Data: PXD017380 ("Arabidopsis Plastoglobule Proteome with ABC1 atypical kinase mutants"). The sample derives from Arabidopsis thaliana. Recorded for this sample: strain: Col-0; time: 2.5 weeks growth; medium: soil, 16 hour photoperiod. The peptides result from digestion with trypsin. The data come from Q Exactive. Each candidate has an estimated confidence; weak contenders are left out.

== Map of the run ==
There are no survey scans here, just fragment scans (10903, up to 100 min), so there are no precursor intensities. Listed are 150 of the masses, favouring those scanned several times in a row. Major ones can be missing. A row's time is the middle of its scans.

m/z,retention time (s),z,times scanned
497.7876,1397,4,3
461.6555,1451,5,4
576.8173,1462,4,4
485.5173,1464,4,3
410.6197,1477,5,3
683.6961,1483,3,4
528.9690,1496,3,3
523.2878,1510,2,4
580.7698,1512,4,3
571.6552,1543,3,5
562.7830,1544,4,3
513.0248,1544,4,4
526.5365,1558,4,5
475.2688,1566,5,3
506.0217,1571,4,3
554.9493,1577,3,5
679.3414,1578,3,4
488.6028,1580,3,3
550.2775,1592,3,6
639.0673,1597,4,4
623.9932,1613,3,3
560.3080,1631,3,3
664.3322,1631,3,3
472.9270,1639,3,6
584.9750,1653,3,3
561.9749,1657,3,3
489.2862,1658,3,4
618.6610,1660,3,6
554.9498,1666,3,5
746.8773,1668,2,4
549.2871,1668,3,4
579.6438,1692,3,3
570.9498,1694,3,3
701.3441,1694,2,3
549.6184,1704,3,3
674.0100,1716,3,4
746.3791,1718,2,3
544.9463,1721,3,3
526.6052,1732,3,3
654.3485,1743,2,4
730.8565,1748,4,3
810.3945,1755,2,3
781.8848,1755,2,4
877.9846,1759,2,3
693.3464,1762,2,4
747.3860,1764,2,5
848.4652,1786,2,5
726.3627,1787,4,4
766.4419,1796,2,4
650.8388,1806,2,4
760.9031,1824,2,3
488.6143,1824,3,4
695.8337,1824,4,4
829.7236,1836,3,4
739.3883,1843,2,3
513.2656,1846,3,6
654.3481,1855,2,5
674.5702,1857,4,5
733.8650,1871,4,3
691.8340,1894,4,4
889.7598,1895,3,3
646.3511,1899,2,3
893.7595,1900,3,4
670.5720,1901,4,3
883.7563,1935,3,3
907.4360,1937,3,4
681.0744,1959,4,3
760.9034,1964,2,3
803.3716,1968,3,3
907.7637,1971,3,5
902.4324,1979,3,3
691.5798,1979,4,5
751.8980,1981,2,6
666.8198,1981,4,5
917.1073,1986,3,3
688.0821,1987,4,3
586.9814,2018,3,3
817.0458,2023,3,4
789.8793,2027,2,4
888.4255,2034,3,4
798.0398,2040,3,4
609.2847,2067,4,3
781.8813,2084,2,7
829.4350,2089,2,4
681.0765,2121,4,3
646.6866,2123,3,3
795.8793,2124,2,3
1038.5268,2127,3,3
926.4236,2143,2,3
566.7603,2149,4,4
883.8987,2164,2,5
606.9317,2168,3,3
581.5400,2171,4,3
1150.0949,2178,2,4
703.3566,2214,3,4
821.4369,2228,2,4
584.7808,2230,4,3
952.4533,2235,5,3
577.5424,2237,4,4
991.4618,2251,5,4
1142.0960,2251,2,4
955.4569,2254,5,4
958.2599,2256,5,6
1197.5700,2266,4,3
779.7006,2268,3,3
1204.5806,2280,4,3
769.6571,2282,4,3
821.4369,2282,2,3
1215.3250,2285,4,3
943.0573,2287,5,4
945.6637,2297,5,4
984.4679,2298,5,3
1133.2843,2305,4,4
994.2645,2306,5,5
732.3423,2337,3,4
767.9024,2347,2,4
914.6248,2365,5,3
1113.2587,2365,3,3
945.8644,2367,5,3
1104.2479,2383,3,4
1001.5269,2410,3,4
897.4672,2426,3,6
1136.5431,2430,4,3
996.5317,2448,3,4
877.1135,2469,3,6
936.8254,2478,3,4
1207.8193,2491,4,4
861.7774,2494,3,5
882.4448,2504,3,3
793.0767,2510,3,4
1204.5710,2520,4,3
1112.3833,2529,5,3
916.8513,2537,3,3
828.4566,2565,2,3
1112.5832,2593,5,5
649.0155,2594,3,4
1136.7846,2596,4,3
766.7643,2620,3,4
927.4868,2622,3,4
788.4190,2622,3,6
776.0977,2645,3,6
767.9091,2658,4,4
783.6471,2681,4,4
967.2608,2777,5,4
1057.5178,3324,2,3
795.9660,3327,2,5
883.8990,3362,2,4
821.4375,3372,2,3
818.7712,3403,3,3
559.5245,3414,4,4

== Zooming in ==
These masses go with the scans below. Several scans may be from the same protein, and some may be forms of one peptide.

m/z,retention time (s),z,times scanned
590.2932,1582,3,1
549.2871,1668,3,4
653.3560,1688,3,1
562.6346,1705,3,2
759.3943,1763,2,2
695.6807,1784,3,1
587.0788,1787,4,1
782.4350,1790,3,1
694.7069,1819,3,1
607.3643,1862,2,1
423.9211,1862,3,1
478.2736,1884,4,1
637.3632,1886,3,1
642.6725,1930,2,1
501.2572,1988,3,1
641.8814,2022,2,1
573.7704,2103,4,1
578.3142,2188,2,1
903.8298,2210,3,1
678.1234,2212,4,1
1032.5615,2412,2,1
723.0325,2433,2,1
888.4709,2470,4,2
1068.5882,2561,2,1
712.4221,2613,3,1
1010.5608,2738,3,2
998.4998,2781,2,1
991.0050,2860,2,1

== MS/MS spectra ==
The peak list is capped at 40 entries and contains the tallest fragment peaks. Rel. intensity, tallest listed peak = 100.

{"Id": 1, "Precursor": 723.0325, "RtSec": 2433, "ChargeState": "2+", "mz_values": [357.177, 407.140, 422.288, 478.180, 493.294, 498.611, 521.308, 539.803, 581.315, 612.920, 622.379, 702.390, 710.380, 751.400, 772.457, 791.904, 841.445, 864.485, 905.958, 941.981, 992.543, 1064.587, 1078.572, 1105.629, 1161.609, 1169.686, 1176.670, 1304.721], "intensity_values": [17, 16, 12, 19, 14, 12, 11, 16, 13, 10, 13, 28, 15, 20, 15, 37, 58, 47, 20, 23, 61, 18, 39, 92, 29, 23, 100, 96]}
Top candidate: none found

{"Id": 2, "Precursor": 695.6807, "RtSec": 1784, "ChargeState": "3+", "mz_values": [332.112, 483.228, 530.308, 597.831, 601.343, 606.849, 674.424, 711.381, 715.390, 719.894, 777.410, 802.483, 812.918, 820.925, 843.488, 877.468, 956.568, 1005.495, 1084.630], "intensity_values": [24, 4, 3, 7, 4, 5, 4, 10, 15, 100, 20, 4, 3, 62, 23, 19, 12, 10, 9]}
Top candidate: SDEISDPEQQIKNANQIR [99%]
Protein: hypothetical protein (At4g37300, A0A7G2F438)
Labelled peaks:
- 530.308: y4
- 601.343: y5
- 715.390: y6
- 843.488: y7
- 956.568: y8
- 1084.630: y9
- 606.849: y10++
- 719.894: y12++
- 777.410: y13++
- 820.925: y14++
- 877.468: y15++
- 332.112: b3
- 711.381: y12-NH3++

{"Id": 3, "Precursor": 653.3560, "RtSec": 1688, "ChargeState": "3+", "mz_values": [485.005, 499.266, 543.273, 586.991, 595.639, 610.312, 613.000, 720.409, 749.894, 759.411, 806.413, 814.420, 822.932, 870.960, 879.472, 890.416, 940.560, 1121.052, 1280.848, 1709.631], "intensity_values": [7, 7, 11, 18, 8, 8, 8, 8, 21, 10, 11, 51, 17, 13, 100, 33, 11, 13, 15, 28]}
Top candidate: SLLQQKLEKGEDEEALK [90%]
Protein: protein SLOW GREEN 1, chloroplastic (SG1, Q9LS48)
Labelled peaks:
- 890.416: y8
- 822.932: y14++
- 879.472: y15++
- 940.560: b8
- 749.894: b13++
- 814.420: b14++
- 870.960: y15-NH3++

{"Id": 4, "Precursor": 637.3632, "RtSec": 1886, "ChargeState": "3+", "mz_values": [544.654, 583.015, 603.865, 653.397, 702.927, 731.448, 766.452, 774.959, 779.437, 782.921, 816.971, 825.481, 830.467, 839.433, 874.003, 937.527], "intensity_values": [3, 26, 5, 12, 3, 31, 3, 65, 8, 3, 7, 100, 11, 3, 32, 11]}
Top candidate: YPTSGVVLRPGFIYGKR [99%]
Protein: Uncharacterized protein At1g32220, chloroplastic (At1g32220, Q9FVR6)
Labelled peaks:
- 937.527: y8
- 603.865: y10++
- 653.397: y11++
- 702.927: y12++
- 731.448: y13++
- 774.959: y14++
- 825.481: y15++
- 874.003: y16++
- 766.452: y14-NH3++
- 816.971: y15-NH3++

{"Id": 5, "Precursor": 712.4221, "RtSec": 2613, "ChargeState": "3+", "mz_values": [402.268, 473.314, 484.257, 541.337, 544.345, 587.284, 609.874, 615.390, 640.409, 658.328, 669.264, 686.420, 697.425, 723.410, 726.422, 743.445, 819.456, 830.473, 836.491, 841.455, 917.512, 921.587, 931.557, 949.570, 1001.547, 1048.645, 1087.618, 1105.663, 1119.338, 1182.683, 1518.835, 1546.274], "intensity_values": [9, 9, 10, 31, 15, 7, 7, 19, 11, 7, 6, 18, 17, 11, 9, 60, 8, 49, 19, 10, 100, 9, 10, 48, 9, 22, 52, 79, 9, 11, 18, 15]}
Top candidate: [Gln->pyro-Glu]-QLALKEGLLVGISSGAAAAAAIK [99%]
Protein: Cysteine synthase 1 (OASA1, P47998)
Labelled peaks:
- 402.268: y4
- 473.314: y5
- 544.345: y6
- 615.390: y7
- 686.420: y8
- 743.445: y9
- 830.473: y10
- 917.512: y11
- 1087.618: y13
- 723.410: b7
- 836.491: b8
- 949.570: b9
- 1048.645: b10
- 1105.663: b11
- 609.874: b12++
- 726.422: y9-NH3
- 819.456: b8-NH3
- 931.557: b9-H2O
- 921.587: a9

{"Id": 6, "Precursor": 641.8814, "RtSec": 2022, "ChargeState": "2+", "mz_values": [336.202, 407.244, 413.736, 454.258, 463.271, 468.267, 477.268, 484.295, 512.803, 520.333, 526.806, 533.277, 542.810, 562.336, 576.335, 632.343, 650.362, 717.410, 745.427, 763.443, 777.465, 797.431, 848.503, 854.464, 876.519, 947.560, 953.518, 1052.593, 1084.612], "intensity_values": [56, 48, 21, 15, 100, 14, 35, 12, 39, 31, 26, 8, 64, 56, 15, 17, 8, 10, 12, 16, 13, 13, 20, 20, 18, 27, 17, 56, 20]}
Top candidate: VVHAIKEAFGVL [99%]
Protein: Red chlorophyll catabolite reductase, chloroplastic (RCCR, Q8LDU4)
Labelled peaks:
- 763.443: y7
- 876.519: y8
- 947.560: y9
- 1084.612: y10
- 542.810: y10++
- 336.202: b3
- 407.244: b4
- 520.333: b5
- 777.465: b7
- 848.503: b8
- 1052.593: b10
- 526.806: b10++
- 576.335: b11++
- 745.427: y7-H2O

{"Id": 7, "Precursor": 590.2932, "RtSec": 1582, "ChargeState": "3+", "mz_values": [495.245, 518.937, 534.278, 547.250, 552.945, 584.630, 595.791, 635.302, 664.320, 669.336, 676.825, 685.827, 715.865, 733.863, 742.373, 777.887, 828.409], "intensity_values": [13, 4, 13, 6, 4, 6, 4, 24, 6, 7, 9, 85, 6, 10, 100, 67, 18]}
Top candidate: [Acetyl]-ATALTSDRNLHQEDR [99%]
Protein: Copper chaperone for superoxide dismutase, chloroplastic/cytosolic (CCS, Q9LD47)
Labelled peaks:
- 547.250: y4
- 534.278: y8++
- 635.302: y10++
- 685.827: y11++
- 742.373: y12++
- 777.887: y13++
- 828.409: y14++
- 676.825: y11-H2O++
- 733.863: y12-NH3++

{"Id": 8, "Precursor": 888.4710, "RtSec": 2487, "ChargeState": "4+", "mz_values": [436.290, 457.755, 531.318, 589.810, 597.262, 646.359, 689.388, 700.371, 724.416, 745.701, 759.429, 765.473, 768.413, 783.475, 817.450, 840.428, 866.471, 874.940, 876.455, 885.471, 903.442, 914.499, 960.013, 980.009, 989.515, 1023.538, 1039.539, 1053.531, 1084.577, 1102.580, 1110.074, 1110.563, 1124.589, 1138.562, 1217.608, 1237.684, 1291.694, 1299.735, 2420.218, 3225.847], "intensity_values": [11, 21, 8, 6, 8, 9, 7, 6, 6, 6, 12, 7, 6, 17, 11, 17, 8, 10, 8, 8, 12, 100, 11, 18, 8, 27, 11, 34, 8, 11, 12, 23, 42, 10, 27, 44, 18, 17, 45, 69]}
Top candidate: TYEEVKEEKLSEITPLSELLDSTPEAVETLR isolated at M+2 [60%]
Protein: protein SLOW GREEN 1, chloroplastic (SG1, Q9LS48), if the peptide is right
Labelled peaks:
- 817.450: y7
- 914.499: y8
- 457.755: y8++
- 1102.580: y10
- 1217.608: y11
- 840.428: b14++
- 1053.531: b18++
- 1110.074: b19++
- 1084.577: y10-H2O
- 980.009: b17-H2O++

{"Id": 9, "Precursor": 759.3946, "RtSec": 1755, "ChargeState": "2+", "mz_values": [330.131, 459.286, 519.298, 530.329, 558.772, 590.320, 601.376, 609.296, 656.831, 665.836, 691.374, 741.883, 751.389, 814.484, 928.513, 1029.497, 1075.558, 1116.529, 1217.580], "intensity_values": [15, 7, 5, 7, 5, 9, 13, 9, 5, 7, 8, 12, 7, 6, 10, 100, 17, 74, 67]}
Top candidate: SNQIM[Oxidation]NNVAAAIQK [90%]
Protein: Serine aminopeptidase S33 domain-containing protein (At3g47590, A0A654FDN1)
Labelled peaks:
- 459.286: y4
- 530.329: y5
- 601.376: y6
- 814.484: y8
- 928.513: y9
- 1075.558: y10

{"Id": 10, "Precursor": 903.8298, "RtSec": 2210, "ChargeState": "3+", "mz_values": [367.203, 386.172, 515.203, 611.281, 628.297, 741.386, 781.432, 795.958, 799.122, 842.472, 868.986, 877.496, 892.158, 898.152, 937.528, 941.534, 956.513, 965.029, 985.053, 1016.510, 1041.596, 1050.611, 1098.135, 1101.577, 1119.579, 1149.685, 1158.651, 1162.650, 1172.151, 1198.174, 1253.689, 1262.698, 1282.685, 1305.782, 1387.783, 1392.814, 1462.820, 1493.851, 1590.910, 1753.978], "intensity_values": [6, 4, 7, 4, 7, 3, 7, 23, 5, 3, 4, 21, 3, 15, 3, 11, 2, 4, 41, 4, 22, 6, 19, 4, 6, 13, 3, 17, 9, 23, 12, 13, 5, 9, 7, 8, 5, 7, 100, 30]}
Top candidate: NAEAELLSKYPTSGVVLRPGFIYGK [99%]
Protein: Uncharacterized protein At1g32220, chloroplastic (At1g32220, Q9FVR6)
Labelled peaks:
- 367.203: y3
- 781.432: y7
- 937.528: y8
- 1050.611: y9
- 1149.685: y10
- 1305.782: y12
- 1392.814: y13
- 1493.851: y14
- 1590.910: y15
- 795.958: y15++
- 1753.978: y16
- 877.496: y16++
- 941.534: y17++
- 985.053: y18++
- 1041.596: y19++
- 1098.135: y20++
- 1162.650: y21++
- 1198.174: y22++
- 799.122: y22+++
- 1262.698: y23++
- 386.172: b4
- 515.203: b5
- 628.297: b6
- 741.386: b7
- 956.513: b9
- 1119.579: b10
- 965.029: b18++
- 1172.151: b22++
- 1253.689: b23++
- 868.986: y16-NH3++
- 611.281: b6-NH3
- 1101.577: b10-H2O
- 898.152: prec-NH3+++

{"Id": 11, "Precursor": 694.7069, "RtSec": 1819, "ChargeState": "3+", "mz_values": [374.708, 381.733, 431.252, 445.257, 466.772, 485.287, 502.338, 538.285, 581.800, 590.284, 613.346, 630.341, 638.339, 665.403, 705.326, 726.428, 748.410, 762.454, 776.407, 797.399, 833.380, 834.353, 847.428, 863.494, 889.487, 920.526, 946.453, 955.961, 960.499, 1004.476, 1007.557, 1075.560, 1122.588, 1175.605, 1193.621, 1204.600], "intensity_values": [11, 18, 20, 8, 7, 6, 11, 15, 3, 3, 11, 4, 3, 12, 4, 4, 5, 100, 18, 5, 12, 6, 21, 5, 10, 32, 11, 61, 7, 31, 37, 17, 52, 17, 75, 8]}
Top candidate: RKAEQYLADSGTPYTIIR [99%]
Protein: Uncharacterized protein At5g02240 (At5g02240, Q94EG6)
Labelled peaks:
- 502.338: y4
- 665.403: y5
- 762.454: y6
- 381.733: y6++
- 863.494: y7
- 920.526: y8
- 1007.557: y9
- 1122.588: y10
- 1193.621: y11
- 485.287: b4
- 613.346: b5
- 776.407: b6
- 889.487: b7
- 445.257: b7++
- 1075.560: b9
- 538.285: b9++
- 581.800: b10++
- 1175.605: y11-H2O
- 748.410: a6

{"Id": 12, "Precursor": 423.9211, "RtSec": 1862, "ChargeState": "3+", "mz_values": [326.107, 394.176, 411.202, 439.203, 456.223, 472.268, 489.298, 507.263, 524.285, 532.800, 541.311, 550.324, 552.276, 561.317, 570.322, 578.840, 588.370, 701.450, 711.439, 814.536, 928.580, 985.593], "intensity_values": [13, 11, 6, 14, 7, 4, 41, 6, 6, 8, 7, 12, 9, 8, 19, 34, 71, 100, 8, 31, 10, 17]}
Top candidate: LGNGNILVWKR [99%]
Protein: Uncharacterized protein At5g02240 (At5g02240, Q94EG6)
Labelled peaks:
- 489.298: y3
- 588.370: y4
- 701.450: y5
- 814.536: y6
- 928.580: y7
- 985.593: y8
- 550.324: y9++
- 578.840: y10++
- 456.223: b5
- 472.268: y3-NH3
- 570.322: y10-NH3++
- 439.203: b5-NH3
- 552.276: b6-NH3

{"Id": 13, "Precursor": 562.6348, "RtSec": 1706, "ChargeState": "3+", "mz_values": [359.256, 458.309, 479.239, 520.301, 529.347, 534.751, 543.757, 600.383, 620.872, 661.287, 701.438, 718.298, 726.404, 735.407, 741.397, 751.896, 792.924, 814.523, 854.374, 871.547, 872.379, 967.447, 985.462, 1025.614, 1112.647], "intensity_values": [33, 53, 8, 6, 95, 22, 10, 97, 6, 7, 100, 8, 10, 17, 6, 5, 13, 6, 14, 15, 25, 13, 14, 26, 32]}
Top candidate: TDDNKSGPGLTAAVIAR [99%]
Protein: Copper chaperone for superoxide dismutase, chloroplastic/cytosolic (CCS, Q9LD47)
Labelled peaks:
- 458.309: y4
- 529.347: y5
- 600.383: y6
- 701.438: y7
- 814.523: y8
- 871.547: y9
- 1025.614: y11
- 1112.647: y12
- 620.872: y13++
- 735.407: y15++
- 792.924: y16++
- 661.287: b6
- 718.298: b7
- 872.379: b9
- 985.462: b10
- 543.757: b11++
- 726.404: y15-H2O++
- 854.374: b9-H2O
- 967.447: b10-H2O
- 534.751: b11-H2O++

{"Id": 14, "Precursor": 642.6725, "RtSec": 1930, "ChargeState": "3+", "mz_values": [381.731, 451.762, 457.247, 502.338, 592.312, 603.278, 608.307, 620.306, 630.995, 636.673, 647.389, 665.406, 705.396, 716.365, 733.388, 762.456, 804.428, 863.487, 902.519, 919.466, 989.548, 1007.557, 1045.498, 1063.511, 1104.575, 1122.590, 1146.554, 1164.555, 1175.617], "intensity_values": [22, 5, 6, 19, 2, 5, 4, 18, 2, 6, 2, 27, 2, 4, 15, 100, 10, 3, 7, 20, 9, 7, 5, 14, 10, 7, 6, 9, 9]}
Compared with scan 11, this peptide measures about 156.10 Da lighter. Recurring here: scan 11's y4, y5, y6, y6++, y9 and y10. Moved by the same mass: scan 11's b5 to 457.247 (b4 here), b6 to 620.306 (b5 here), b7 to 733.388 (b6 here), b9 to 919.466 (b8 here).
Top candidate: KAEQYLADSGTPYTIIR [99%]
Protein: Uncharacterized protein At5g02240 (At5g02240, Q94EG6)
Labelled peaks:
- 502.338: y4
- 665.406: y5
- 762.456: y6
- 381.731: y6++
- 1007.557: y9
- 1122.590: y10
- 457.247: b4
- 620.306: b5
- 733.388: b6
- 804.428: b7
- 919.466: b8
- 1063.511: b10
- 1164.555: b11
- 647.389: y5-H2O
- 902.519: y8-H2O
- 451.762: y8-H2O++
- 989.548: y9-H2O
- 1104.575: y10-H2O
- 1175.617: y11-H2O
- 603.278: b5-NH3
- 716.365: b6-NH3
- 1045.498: b10-H2O
- 1146.554: b11-H2O
- 592.312: a5
- 705.396: a6
- 636.673: prec-H2O+++

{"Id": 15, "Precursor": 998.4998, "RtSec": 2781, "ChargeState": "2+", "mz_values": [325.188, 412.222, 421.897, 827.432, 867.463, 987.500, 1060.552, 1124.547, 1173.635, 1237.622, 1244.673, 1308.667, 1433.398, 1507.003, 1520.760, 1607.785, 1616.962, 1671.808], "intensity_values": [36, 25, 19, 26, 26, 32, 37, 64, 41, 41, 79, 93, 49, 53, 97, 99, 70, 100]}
Top candidate: NPLSFEALFENALLM[Oxidation]DR [90%]
Protein: protein SLOW GREEN 1, chloroplastic (SG1, Q9LS48)
Labelled peaks:
- 1124.547: y9
- 1237.622: y10
- 1308.667: y11
- 1671.808: y14
- 325.188: b3
- 412.222: b4
- 1060.552: y9-CH4SO
- 1173.635: y10-CH4SO
- 1244.673: y11-CH4SO

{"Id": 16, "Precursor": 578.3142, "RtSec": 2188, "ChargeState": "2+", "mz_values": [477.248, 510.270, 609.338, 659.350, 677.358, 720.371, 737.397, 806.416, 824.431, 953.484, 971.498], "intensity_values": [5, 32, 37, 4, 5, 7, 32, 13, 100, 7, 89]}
Top candidate: ALFSQVTSRF [99%]
Protein: Uncharacterized protein At5g02240 (At5g02240, Q94EG6)
Labelled peaks:
- 510.270: y4
- 609.338: y5
- 737.397: y6
- 824.431: y7
- 971.498: y8
- 720.371: y6-NH3
- 806.416: y7-H2O
- 953.484: y8-H2O
- 477.248: y8-H2O++

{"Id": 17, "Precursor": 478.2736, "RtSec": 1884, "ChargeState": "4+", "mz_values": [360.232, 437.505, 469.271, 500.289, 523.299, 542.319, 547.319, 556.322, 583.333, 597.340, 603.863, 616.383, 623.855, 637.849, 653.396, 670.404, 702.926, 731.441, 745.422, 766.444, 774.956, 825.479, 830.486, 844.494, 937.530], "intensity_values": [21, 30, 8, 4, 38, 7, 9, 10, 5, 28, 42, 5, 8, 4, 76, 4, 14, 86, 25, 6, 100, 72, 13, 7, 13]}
The same neutral mass as scan 4, in a different charge state and at about the same time. Shared peaks include that scan's y8, y10++, y11++, y12++, y13++, y14++ and y15++.
Top candidate: YPTSGVVLRPGFIYGKR [99%]
Protein: Uncharacterized protein At1g32220, chloroplastic (At1g32220, Q9FVR6)
Labelled peaks:
- 360.232: y3
- 523.299: y4
- 937.530: y8
- 469.271: y8++
- 547.319: y9++
- 603.863: y10++
- 653.396: y11++
- 702.926: y12++
- 731.441: y13++
- 774.956: y14++
- 825.479: y15++
- 437.505: y16++++
- 637.849: b12++
- 766.444: y14-NH3++

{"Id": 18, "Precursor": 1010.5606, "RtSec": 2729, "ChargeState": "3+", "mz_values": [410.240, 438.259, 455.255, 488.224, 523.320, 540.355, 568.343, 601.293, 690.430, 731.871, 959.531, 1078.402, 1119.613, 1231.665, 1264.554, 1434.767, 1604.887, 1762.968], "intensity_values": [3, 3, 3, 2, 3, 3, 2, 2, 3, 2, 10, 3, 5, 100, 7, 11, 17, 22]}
Top candidate: LIGQGVPQDFLVSAAVAEFKGPDIFGVVR [60%]
Protein: Copper chaperone for superoxide dismutase, chloroplastic/cytosolic (CCS, Q9LD47), if the peptide is right
Labelled peaks:
- 690.430: y6
- 959.531: y9
- 1434.767: y13
- 1604.887: y15
- 1762.968: y17
- 1231.665: y23++
- 568.343: b6

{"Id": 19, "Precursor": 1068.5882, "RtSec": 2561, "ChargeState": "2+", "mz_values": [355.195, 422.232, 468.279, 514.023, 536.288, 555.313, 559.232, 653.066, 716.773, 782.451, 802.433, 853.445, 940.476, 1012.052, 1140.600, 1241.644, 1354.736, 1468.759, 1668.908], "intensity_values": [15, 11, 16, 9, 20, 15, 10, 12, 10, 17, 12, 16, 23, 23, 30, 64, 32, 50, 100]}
Top candidate: IPTGVSLNITSISGFLNSSTK [99%]
Protein: Red chlorophyll catabolite reductase, chloroplastic (RCCR, Q8LDU4)
Labelled peaks:
- 422.232: y4
- 853.445: y8
- 940.476: y9
- 1140.600: y11
- 1241.644: y12
- 1354.736: y13
- 1468.759: y14
- 1668.908: y16
- 1012.052: y20++
- 468.279: b5
- 555.313: b6
- 782.451: b8

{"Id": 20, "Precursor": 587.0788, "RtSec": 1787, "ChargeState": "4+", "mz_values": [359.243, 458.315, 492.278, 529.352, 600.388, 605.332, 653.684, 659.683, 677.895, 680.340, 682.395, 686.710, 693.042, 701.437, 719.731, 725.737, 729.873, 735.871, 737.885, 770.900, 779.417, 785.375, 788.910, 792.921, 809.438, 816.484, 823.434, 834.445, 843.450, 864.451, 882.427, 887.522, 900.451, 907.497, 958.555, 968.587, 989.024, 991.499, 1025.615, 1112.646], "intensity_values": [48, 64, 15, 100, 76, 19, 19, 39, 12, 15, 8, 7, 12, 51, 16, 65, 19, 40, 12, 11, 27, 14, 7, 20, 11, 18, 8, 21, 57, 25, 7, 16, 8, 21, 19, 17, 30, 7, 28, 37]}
Compared with scan 13, this peptide measures about 659.40 Da heavier. Recurring here: scan 13's y4, y5, y6, y7, y11, y12 and y16++.
Top candidate: AVVVYKTDDNKSGPGLTAAVIAR [99%]
Protein: Copper chaperone for superoxide dismutase, chloroplastic/cytosolic (CCS, Q9LD47)
Labelled peaks:
- 359.243: y3
- 458.315: y4
- 529.352: y5
- 600.388: y6
- 701.437: y7
- 968.587: y10
- 1025.615: y11
- 1112.646: y12
- 677.895: y14++
- 792.921: y16++
- 843.450: y17++
- 907.497: y18++
- 605.332: y18+++
- 989.024: y19++
- 659.683: y19+++
- 725.737: y21+++
- 991.499: b9
- 737.885: b14++
- 834.445: y17-H2O++
- 680.340: b13-H2O++
- 864.451: b17-H2O++
- 900.451: b18-NH3++

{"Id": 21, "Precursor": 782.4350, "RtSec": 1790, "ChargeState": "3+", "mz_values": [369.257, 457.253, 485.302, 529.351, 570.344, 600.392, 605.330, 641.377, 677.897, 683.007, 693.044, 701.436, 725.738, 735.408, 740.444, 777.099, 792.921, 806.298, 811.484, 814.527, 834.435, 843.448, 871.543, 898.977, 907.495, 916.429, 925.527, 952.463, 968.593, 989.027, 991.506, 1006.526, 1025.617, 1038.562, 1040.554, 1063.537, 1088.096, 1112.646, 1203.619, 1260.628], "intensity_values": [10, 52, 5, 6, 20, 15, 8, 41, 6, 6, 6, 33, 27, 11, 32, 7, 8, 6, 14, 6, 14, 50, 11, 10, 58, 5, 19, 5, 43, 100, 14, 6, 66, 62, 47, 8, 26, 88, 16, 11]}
The same neutral mass as scan 20, in a different charge state and at about the same time. Shared peaks include that scan's y11, y12, y14++, y16++, y17++, y18++, y19++ and y21+++.
Top candidate: AVVVYKTDDNKSGPGLTAAVIAR [99%]
Protein: Copper chaperone for superoxide dismutase, chloroplastic/cytosolic (CCS, Q9LD47)
Labelled peaks:
- 529.351: y5
- 600.392: y6
- 701.436: y7
- 814.527: y8
- 871.543: y9
- 968.593: y10
- 1025.617: y11
- 1112.646: y12
- 677.897: y14++
- 735.408: y15++
- 792.921: y16++
- 843.448: y17++
- 907.495: y18++
- 989.027: y19++
- 1038.562: y20++
- 1088.096: y21++
- 725.738: y21+++
- 369.257: b4
- 991.506: b9
- 834.435: y17-H2O++
- 898.977: y18-NH3++
Another precursor seems to contribute: GGSTGYDNAVALPAGGR/2 at m/z 781.89, with y5 457.253, y7 641.377, y8 740.444, y9 811.484, y10 925.527, y11 1040.554, y12 1203.619

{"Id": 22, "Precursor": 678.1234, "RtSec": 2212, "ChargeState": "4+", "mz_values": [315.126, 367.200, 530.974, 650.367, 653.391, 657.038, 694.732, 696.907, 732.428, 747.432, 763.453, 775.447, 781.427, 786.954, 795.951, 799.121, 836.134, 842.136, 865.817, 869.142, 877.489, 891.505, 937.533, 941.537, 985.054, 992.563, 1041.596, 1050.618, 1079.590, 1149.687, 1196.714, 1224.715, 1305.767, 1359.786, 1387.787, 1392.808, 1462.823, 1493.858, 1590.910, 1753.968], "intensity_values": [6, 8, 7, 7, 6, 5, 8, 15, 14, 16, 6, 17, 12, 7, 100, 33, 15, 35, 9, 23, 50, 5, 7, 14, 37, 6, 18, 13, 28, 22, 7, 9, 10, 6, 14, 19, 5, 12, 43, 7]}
Same neutral mass as scan 10, at another charge and at about the same time. The peaks in common include that scan's y15, y15++, y16, y16++, y17++, y18++, y19++ and y22+++.
Top candidate: NAEAELLSKYPTSGVVLRPGFIYGK [99%]
Protein: Uncharacterized protein At1g32220, chloroplastic (At1g32220, Q9FVR6)
Labelled peaks:
- 367.200: y3
- 781.427: y7
- 937.533: y8
- 1050.618: y9
- 1149.687: y10
- 1305.767: y12
- 653.391: y12++
- 1392.808: y13
- 696.907: y13++
- 1493.858: y14
- 747.432: y14++
- 1590.910: y15
- 795.951: y15++
- 530.974: y15+++
- 1753.968: y16
- 877.489: y16++
- 941.537: y17++
- 985.054: y18++
- 657.038: y18+++
- 1041.596: y19++
- 694.732: y19+++
- 732.428: y20+++
- 775.447: y21+++
- 799.121: y22+++
- 842.136: y23+++
- 865.817: y24+++
- 786.954: y15-H2O++

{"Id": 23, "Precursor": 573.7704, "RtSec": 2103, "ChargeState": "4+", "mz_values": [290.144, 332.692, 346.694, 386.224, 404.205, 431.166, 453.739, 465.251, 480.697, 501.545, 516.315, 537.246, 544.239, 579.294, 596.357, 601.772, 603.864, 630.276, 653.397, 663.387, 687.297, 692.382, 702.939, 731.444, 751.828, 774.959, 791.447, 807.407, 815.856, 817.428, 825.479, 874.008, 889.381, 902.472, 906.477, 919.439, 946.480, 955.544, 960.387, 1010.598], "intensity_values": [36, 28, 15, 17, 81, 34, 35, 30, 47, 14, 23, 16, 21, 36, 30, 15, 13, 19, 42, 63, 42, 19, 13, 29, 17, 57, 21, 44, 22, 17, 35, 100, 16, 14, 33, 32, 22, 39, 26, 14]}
Top candidate: unidentified

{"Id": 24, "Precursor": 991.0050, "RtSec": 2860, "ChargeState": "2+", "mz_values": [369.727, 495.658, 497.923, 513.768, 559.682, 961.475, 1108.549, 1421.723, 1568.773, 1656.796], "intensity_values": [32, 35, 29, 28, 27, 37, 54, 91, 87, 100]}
Top candidate: NPLSFEALFENALLMDR isolated at M+1 [90%]
Protein: protein SLOW GREEN 1, chloroplastic (SG1, Q9LS48)
Labelled peaks:
- 961.475: y8
- 1108.549: y9
- 1421.723: y12
- 1568.773: y13

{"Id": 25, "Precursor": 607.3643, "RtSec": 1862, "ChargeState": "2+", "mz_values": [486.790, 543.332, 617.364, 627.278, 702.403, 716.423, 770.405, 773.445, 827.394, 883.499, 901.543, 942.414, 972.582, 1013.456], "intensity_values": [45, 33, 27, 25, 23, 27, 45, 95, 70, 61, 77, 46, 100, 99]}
Top candidate: GAIAKAEEILAK [99%]
Protein: Cysteine synthase 1 (OASA1, P47998)
Labelled peaks:
- 702.403: y6
- 773.445: y7
- 901.543: y8
- 972.582: y9
- 486.790: y9++
- 543.332: y10++
- 770.405: b8
- 883.499: b9

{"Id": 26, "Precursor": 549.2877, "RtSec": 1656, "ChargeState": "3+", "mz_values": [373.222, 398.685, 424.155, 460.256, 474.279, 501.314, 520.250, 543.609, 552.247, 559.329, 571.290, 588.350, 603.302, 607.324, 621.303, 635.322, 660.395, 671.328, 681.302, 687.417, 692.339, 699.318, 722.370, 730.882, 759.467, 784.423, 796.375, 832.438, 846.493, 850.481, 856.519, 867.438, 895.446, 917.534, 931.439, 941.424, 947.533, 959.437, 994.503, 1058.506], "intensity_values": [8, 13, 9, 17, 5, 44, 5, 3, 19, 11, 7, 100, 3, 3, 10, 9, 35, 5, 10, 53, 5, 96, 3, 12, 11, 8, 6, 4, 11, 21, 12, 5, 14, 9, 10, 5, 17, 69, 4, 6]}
Top candidate: KFM[Oxidation]EFPYVSPTRK [99%]
Protein: Red chlorophyll catabolite reductase, chloroplastic (RCCR, Q8LDU4)
Labelled peaks:
- 501.314: y4
- 588.350: y5
- 687.417: y6
- 850.481: y7
- 947.533: y8
- 552.247: b4
- 699.318: b5
- 796.375: b6
- 398.685: b6++
- 959.437: b7
- 1058.506: b8
- 635.322: b5-CH4SO
- 681.302: b5-H2O
- 941.424: b7-H2O
- 994.503: b8-CH4SO
- 671.328: a5
- 931.439: a7
- 543.609: prec-NH3+++
- 424.155: internal-FM[Oxidation]E

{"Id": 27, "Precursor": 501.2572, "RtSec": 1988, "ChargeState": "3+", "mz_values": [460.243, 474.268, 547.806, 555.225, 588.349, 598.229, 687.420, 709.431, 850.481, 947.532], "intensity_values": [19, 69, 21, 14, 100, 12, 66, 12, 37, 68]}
Relative to scan 26, this peptide measures about 144.09 Da lighter. Shared peaks include scan 26's y5, y6, y7 and y8. Moved by the same mass: that scan's b5 to 555.225 (b4 here).
Top candidate: FMEFPYVSPTRK [90%]
Protein: Red chlorophyll catabolite reductase, chloroplastic (RCCR, Q8LDU4)
Labelled peaks:
- 588.349: y5
- 687.420: y6
- 850.481: y7
- 947.532: y8
- 474.268: y8++
- 547.806: y9++
- 555.225: b4

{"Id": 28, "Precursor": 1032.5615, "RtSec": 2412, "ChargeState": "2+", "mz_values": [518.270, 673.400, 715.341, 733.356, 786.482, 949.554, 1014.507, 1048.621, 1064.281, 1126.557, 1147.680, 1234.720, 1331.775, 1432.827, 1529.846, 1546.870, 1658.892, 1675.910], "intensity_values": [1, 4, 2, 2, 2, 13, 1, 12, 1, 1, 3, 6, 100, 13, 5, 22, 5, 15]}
Top candidate: LFQENTPSVVYITNLAVR [99%]
Protein: Protease Do-like 1, chloroplastic (DEGP1, O22609)
Labelled peaks:
- 673.400: y6
- 786.482: y7
- 949.554: y8
- 1048.621: y9
- 1147.680: y10
- 1234.720: y11
- 1331.775: y12
- 1432.827: y13
- 1546.870: y14
- 1675.910: y15
- 518.270: b4
- 733.356: b6
- 1529.846: y14-NH3
- 1658.892: y15-NH3
- 715.341: b6-H2O

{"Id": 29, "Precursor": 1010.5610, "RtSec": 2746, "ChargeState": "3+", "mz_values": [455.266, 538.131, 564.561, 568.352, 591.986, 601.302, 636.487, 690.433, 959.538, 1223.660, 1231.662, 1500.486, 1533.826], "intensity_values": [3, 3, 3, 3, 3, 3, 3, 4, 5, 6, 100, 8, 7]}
Top candidate: LIGQGVPQDFLVSAAVAEFKGPDIFGVVR [60%]
Protein: Copper chaperone for superoxide dismutase, chloroplastic/cytosolic (CCS, Q9LD47), if the peptide is right
Labelled peaks:
- 690.433: y6
- 959.538: y9
- 1533.826: y14
- 1231.662: y23++
- 568.352: b6
- 601.302: internal-PQDFL

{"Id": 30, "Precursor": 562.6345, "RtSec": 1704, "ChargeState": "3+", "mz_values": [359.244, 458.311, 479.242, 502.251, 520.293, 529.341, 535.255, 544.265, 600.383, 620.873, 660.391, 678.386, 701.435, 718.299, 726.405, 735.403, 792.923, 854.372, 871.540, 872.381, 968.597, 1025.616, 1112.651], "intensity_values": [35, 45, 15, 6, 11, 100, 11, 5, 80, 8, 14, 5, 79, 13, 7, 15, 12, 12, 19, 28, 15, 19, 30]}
The same precursor as scan 13 and at about the same time. Shared peaks include that scan's y6, y7, y9, y11, y12, y13++, y15++ and y16++.
Top candidate: TDDNKSGPGLTAAVIAR [99%]
Protein: Copper chaperone for superoxide dismutase, chloroplastic/cytosolic (CCS, Q9LD47)
Labelled peaks:
- 359.244: y3
- 458.311: y4
- 529.341: y5
- 600.383: y6
- 701.435: y7
- 871.540: y9
- 968.597: y10
- 1025.616: y11
- 1112.651: y12
- 620.873: y13++
- 735.403: y15++
- 792.923: y16++
- 718.299: b7
- 872.381: b9
- 726.405: y15-H2O++
- 854.372: b9-H2O
- 535.255: b11-NH3++

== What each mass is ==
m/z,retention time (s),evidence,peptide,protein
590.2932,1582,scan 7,[Acetyl]-ATALTSDRNLHQEDR,CCS
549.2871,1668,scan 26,KFM[Oxidation]EFPYVSPTRK,RCCR
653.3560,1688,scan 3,SLLQQKLEKGEDEEALK,SG1
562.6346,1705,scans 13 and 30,TDDNKSGPGLTAAVIAR,CCS
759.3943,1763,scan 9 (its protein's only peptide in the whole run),SNQIM[Oxidation]NNVAAAIQK,Serine aminopeptidase S33 domain-containing protein (A0A654FDN1) (rests on one peptide)
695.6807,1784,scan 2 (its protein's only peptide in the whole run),SDEISDPEQQIKNANQIR,hypothetical protein (A0A7G2F438) (rests on one peptide)
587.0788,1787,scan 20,AVVVYKTDDNKSGPGLTAAVIAR,CCS
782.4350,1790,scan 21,AVVVYKTDDNKSGPGLTAAVIAR,CCS
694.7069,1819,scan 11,RKAEQYLADSGTPYTIIR,At5g02240
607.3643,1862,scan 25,GAIAKAEEILAK,OASA1
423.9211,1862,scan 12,LGNGNILVWKR,At5g02240
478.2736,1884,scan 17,YPTSGVVLRPGFIYGKR,At1g32220
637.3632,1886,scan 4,YPTSGVVLRPGFIYGKR,At1g32220
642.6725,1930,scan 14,KAEQYLADSGTPYTIIR,At5g02240
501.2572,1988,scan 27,FMEFPYVSPTRK,RCCR
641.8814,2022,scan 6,VVHAIKEAFGVL,RCCR
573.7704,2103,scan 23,unassigned,-
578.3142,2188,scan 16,ALFSQVTSRF,At5g02240
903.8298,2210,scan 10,NAEAELLSKYPTSGVVLRPGFIYGK,At1g32220
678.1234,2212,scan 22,NAEAELLSKYPTSGVVLRPGFIYGK,At1g32220
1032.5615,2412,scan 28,LFQENTPSVVYITNLAVR,DEGP1
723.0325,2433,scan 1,unassigned,-
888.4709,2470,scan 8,TYEEVKEEKLSEITPLSELLDSTPEAVETLR isolated at M+2 (uncertain),"SG1, if the peptide is right"
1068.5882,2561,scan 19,IPTGVSLNITSISGFLNSSTK,RCCR
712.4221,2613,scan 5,[Gln->pyro-Glu]-QLALKEGLLVGISSGAAAAAAIK,OASA1
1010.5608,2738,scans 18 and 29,LIGQGVPQDFLVSAAVAEFKGPDIFGVVR (uncertain),"CCS, if the peptide is right"
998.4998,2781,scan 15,NPLSFEALFENALLM[Oxidation]DR,SG1
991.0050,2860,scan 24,NPLSFEALFENALLMDR isolated at M+1,SG1

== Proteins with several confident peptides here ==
- Scans 3, 15 and 24: 2 peptides of protein SLOW GREEN 1, chloroplastic (SG1, Q9LS48). These scans cover residues 123-139 and 182-198 of its 316 residues. Scan 8 may belong here too.
- Scans 4, 10, 17 and 22: 2 peptides of Uncharacterized protein At1g32220, chloroplastic (At1g32220, Q9FVR6). These scans cover residues 191-216 of its 296 residues.
- Scans 5 and 25: 2 peptides of Cysteine synthase 1 (OASA1, P47998). These scans cover residues 127-138 and 257-279 of its 322 residues.
- Scans 6, 19, 26 and 27: 4 peptides of Red chlorophyll catabolite reductase, chloroplastic (RCCR, Q8LDU4). These scans cover residues 51-63, 127-147 and 308-319 of its 319 residues.
- Scans 7, 13, 20, 21 and 30: 3 peptides of Copper chaperone for superoxide dismutase, chloroplastic/cytosolic (CCS, Q9LD47). These scans cover residues 68-82 and 266-288 of its 320 residues. Scans 18 and 29 may belong here too.
- Scans 11, 12, 14 and 16: 4 peptides of Uncharacterized protein At5g02240 (At5g02240, Q94EG6). These scans cover residues 146-173 and 244-253 of its 253 residues.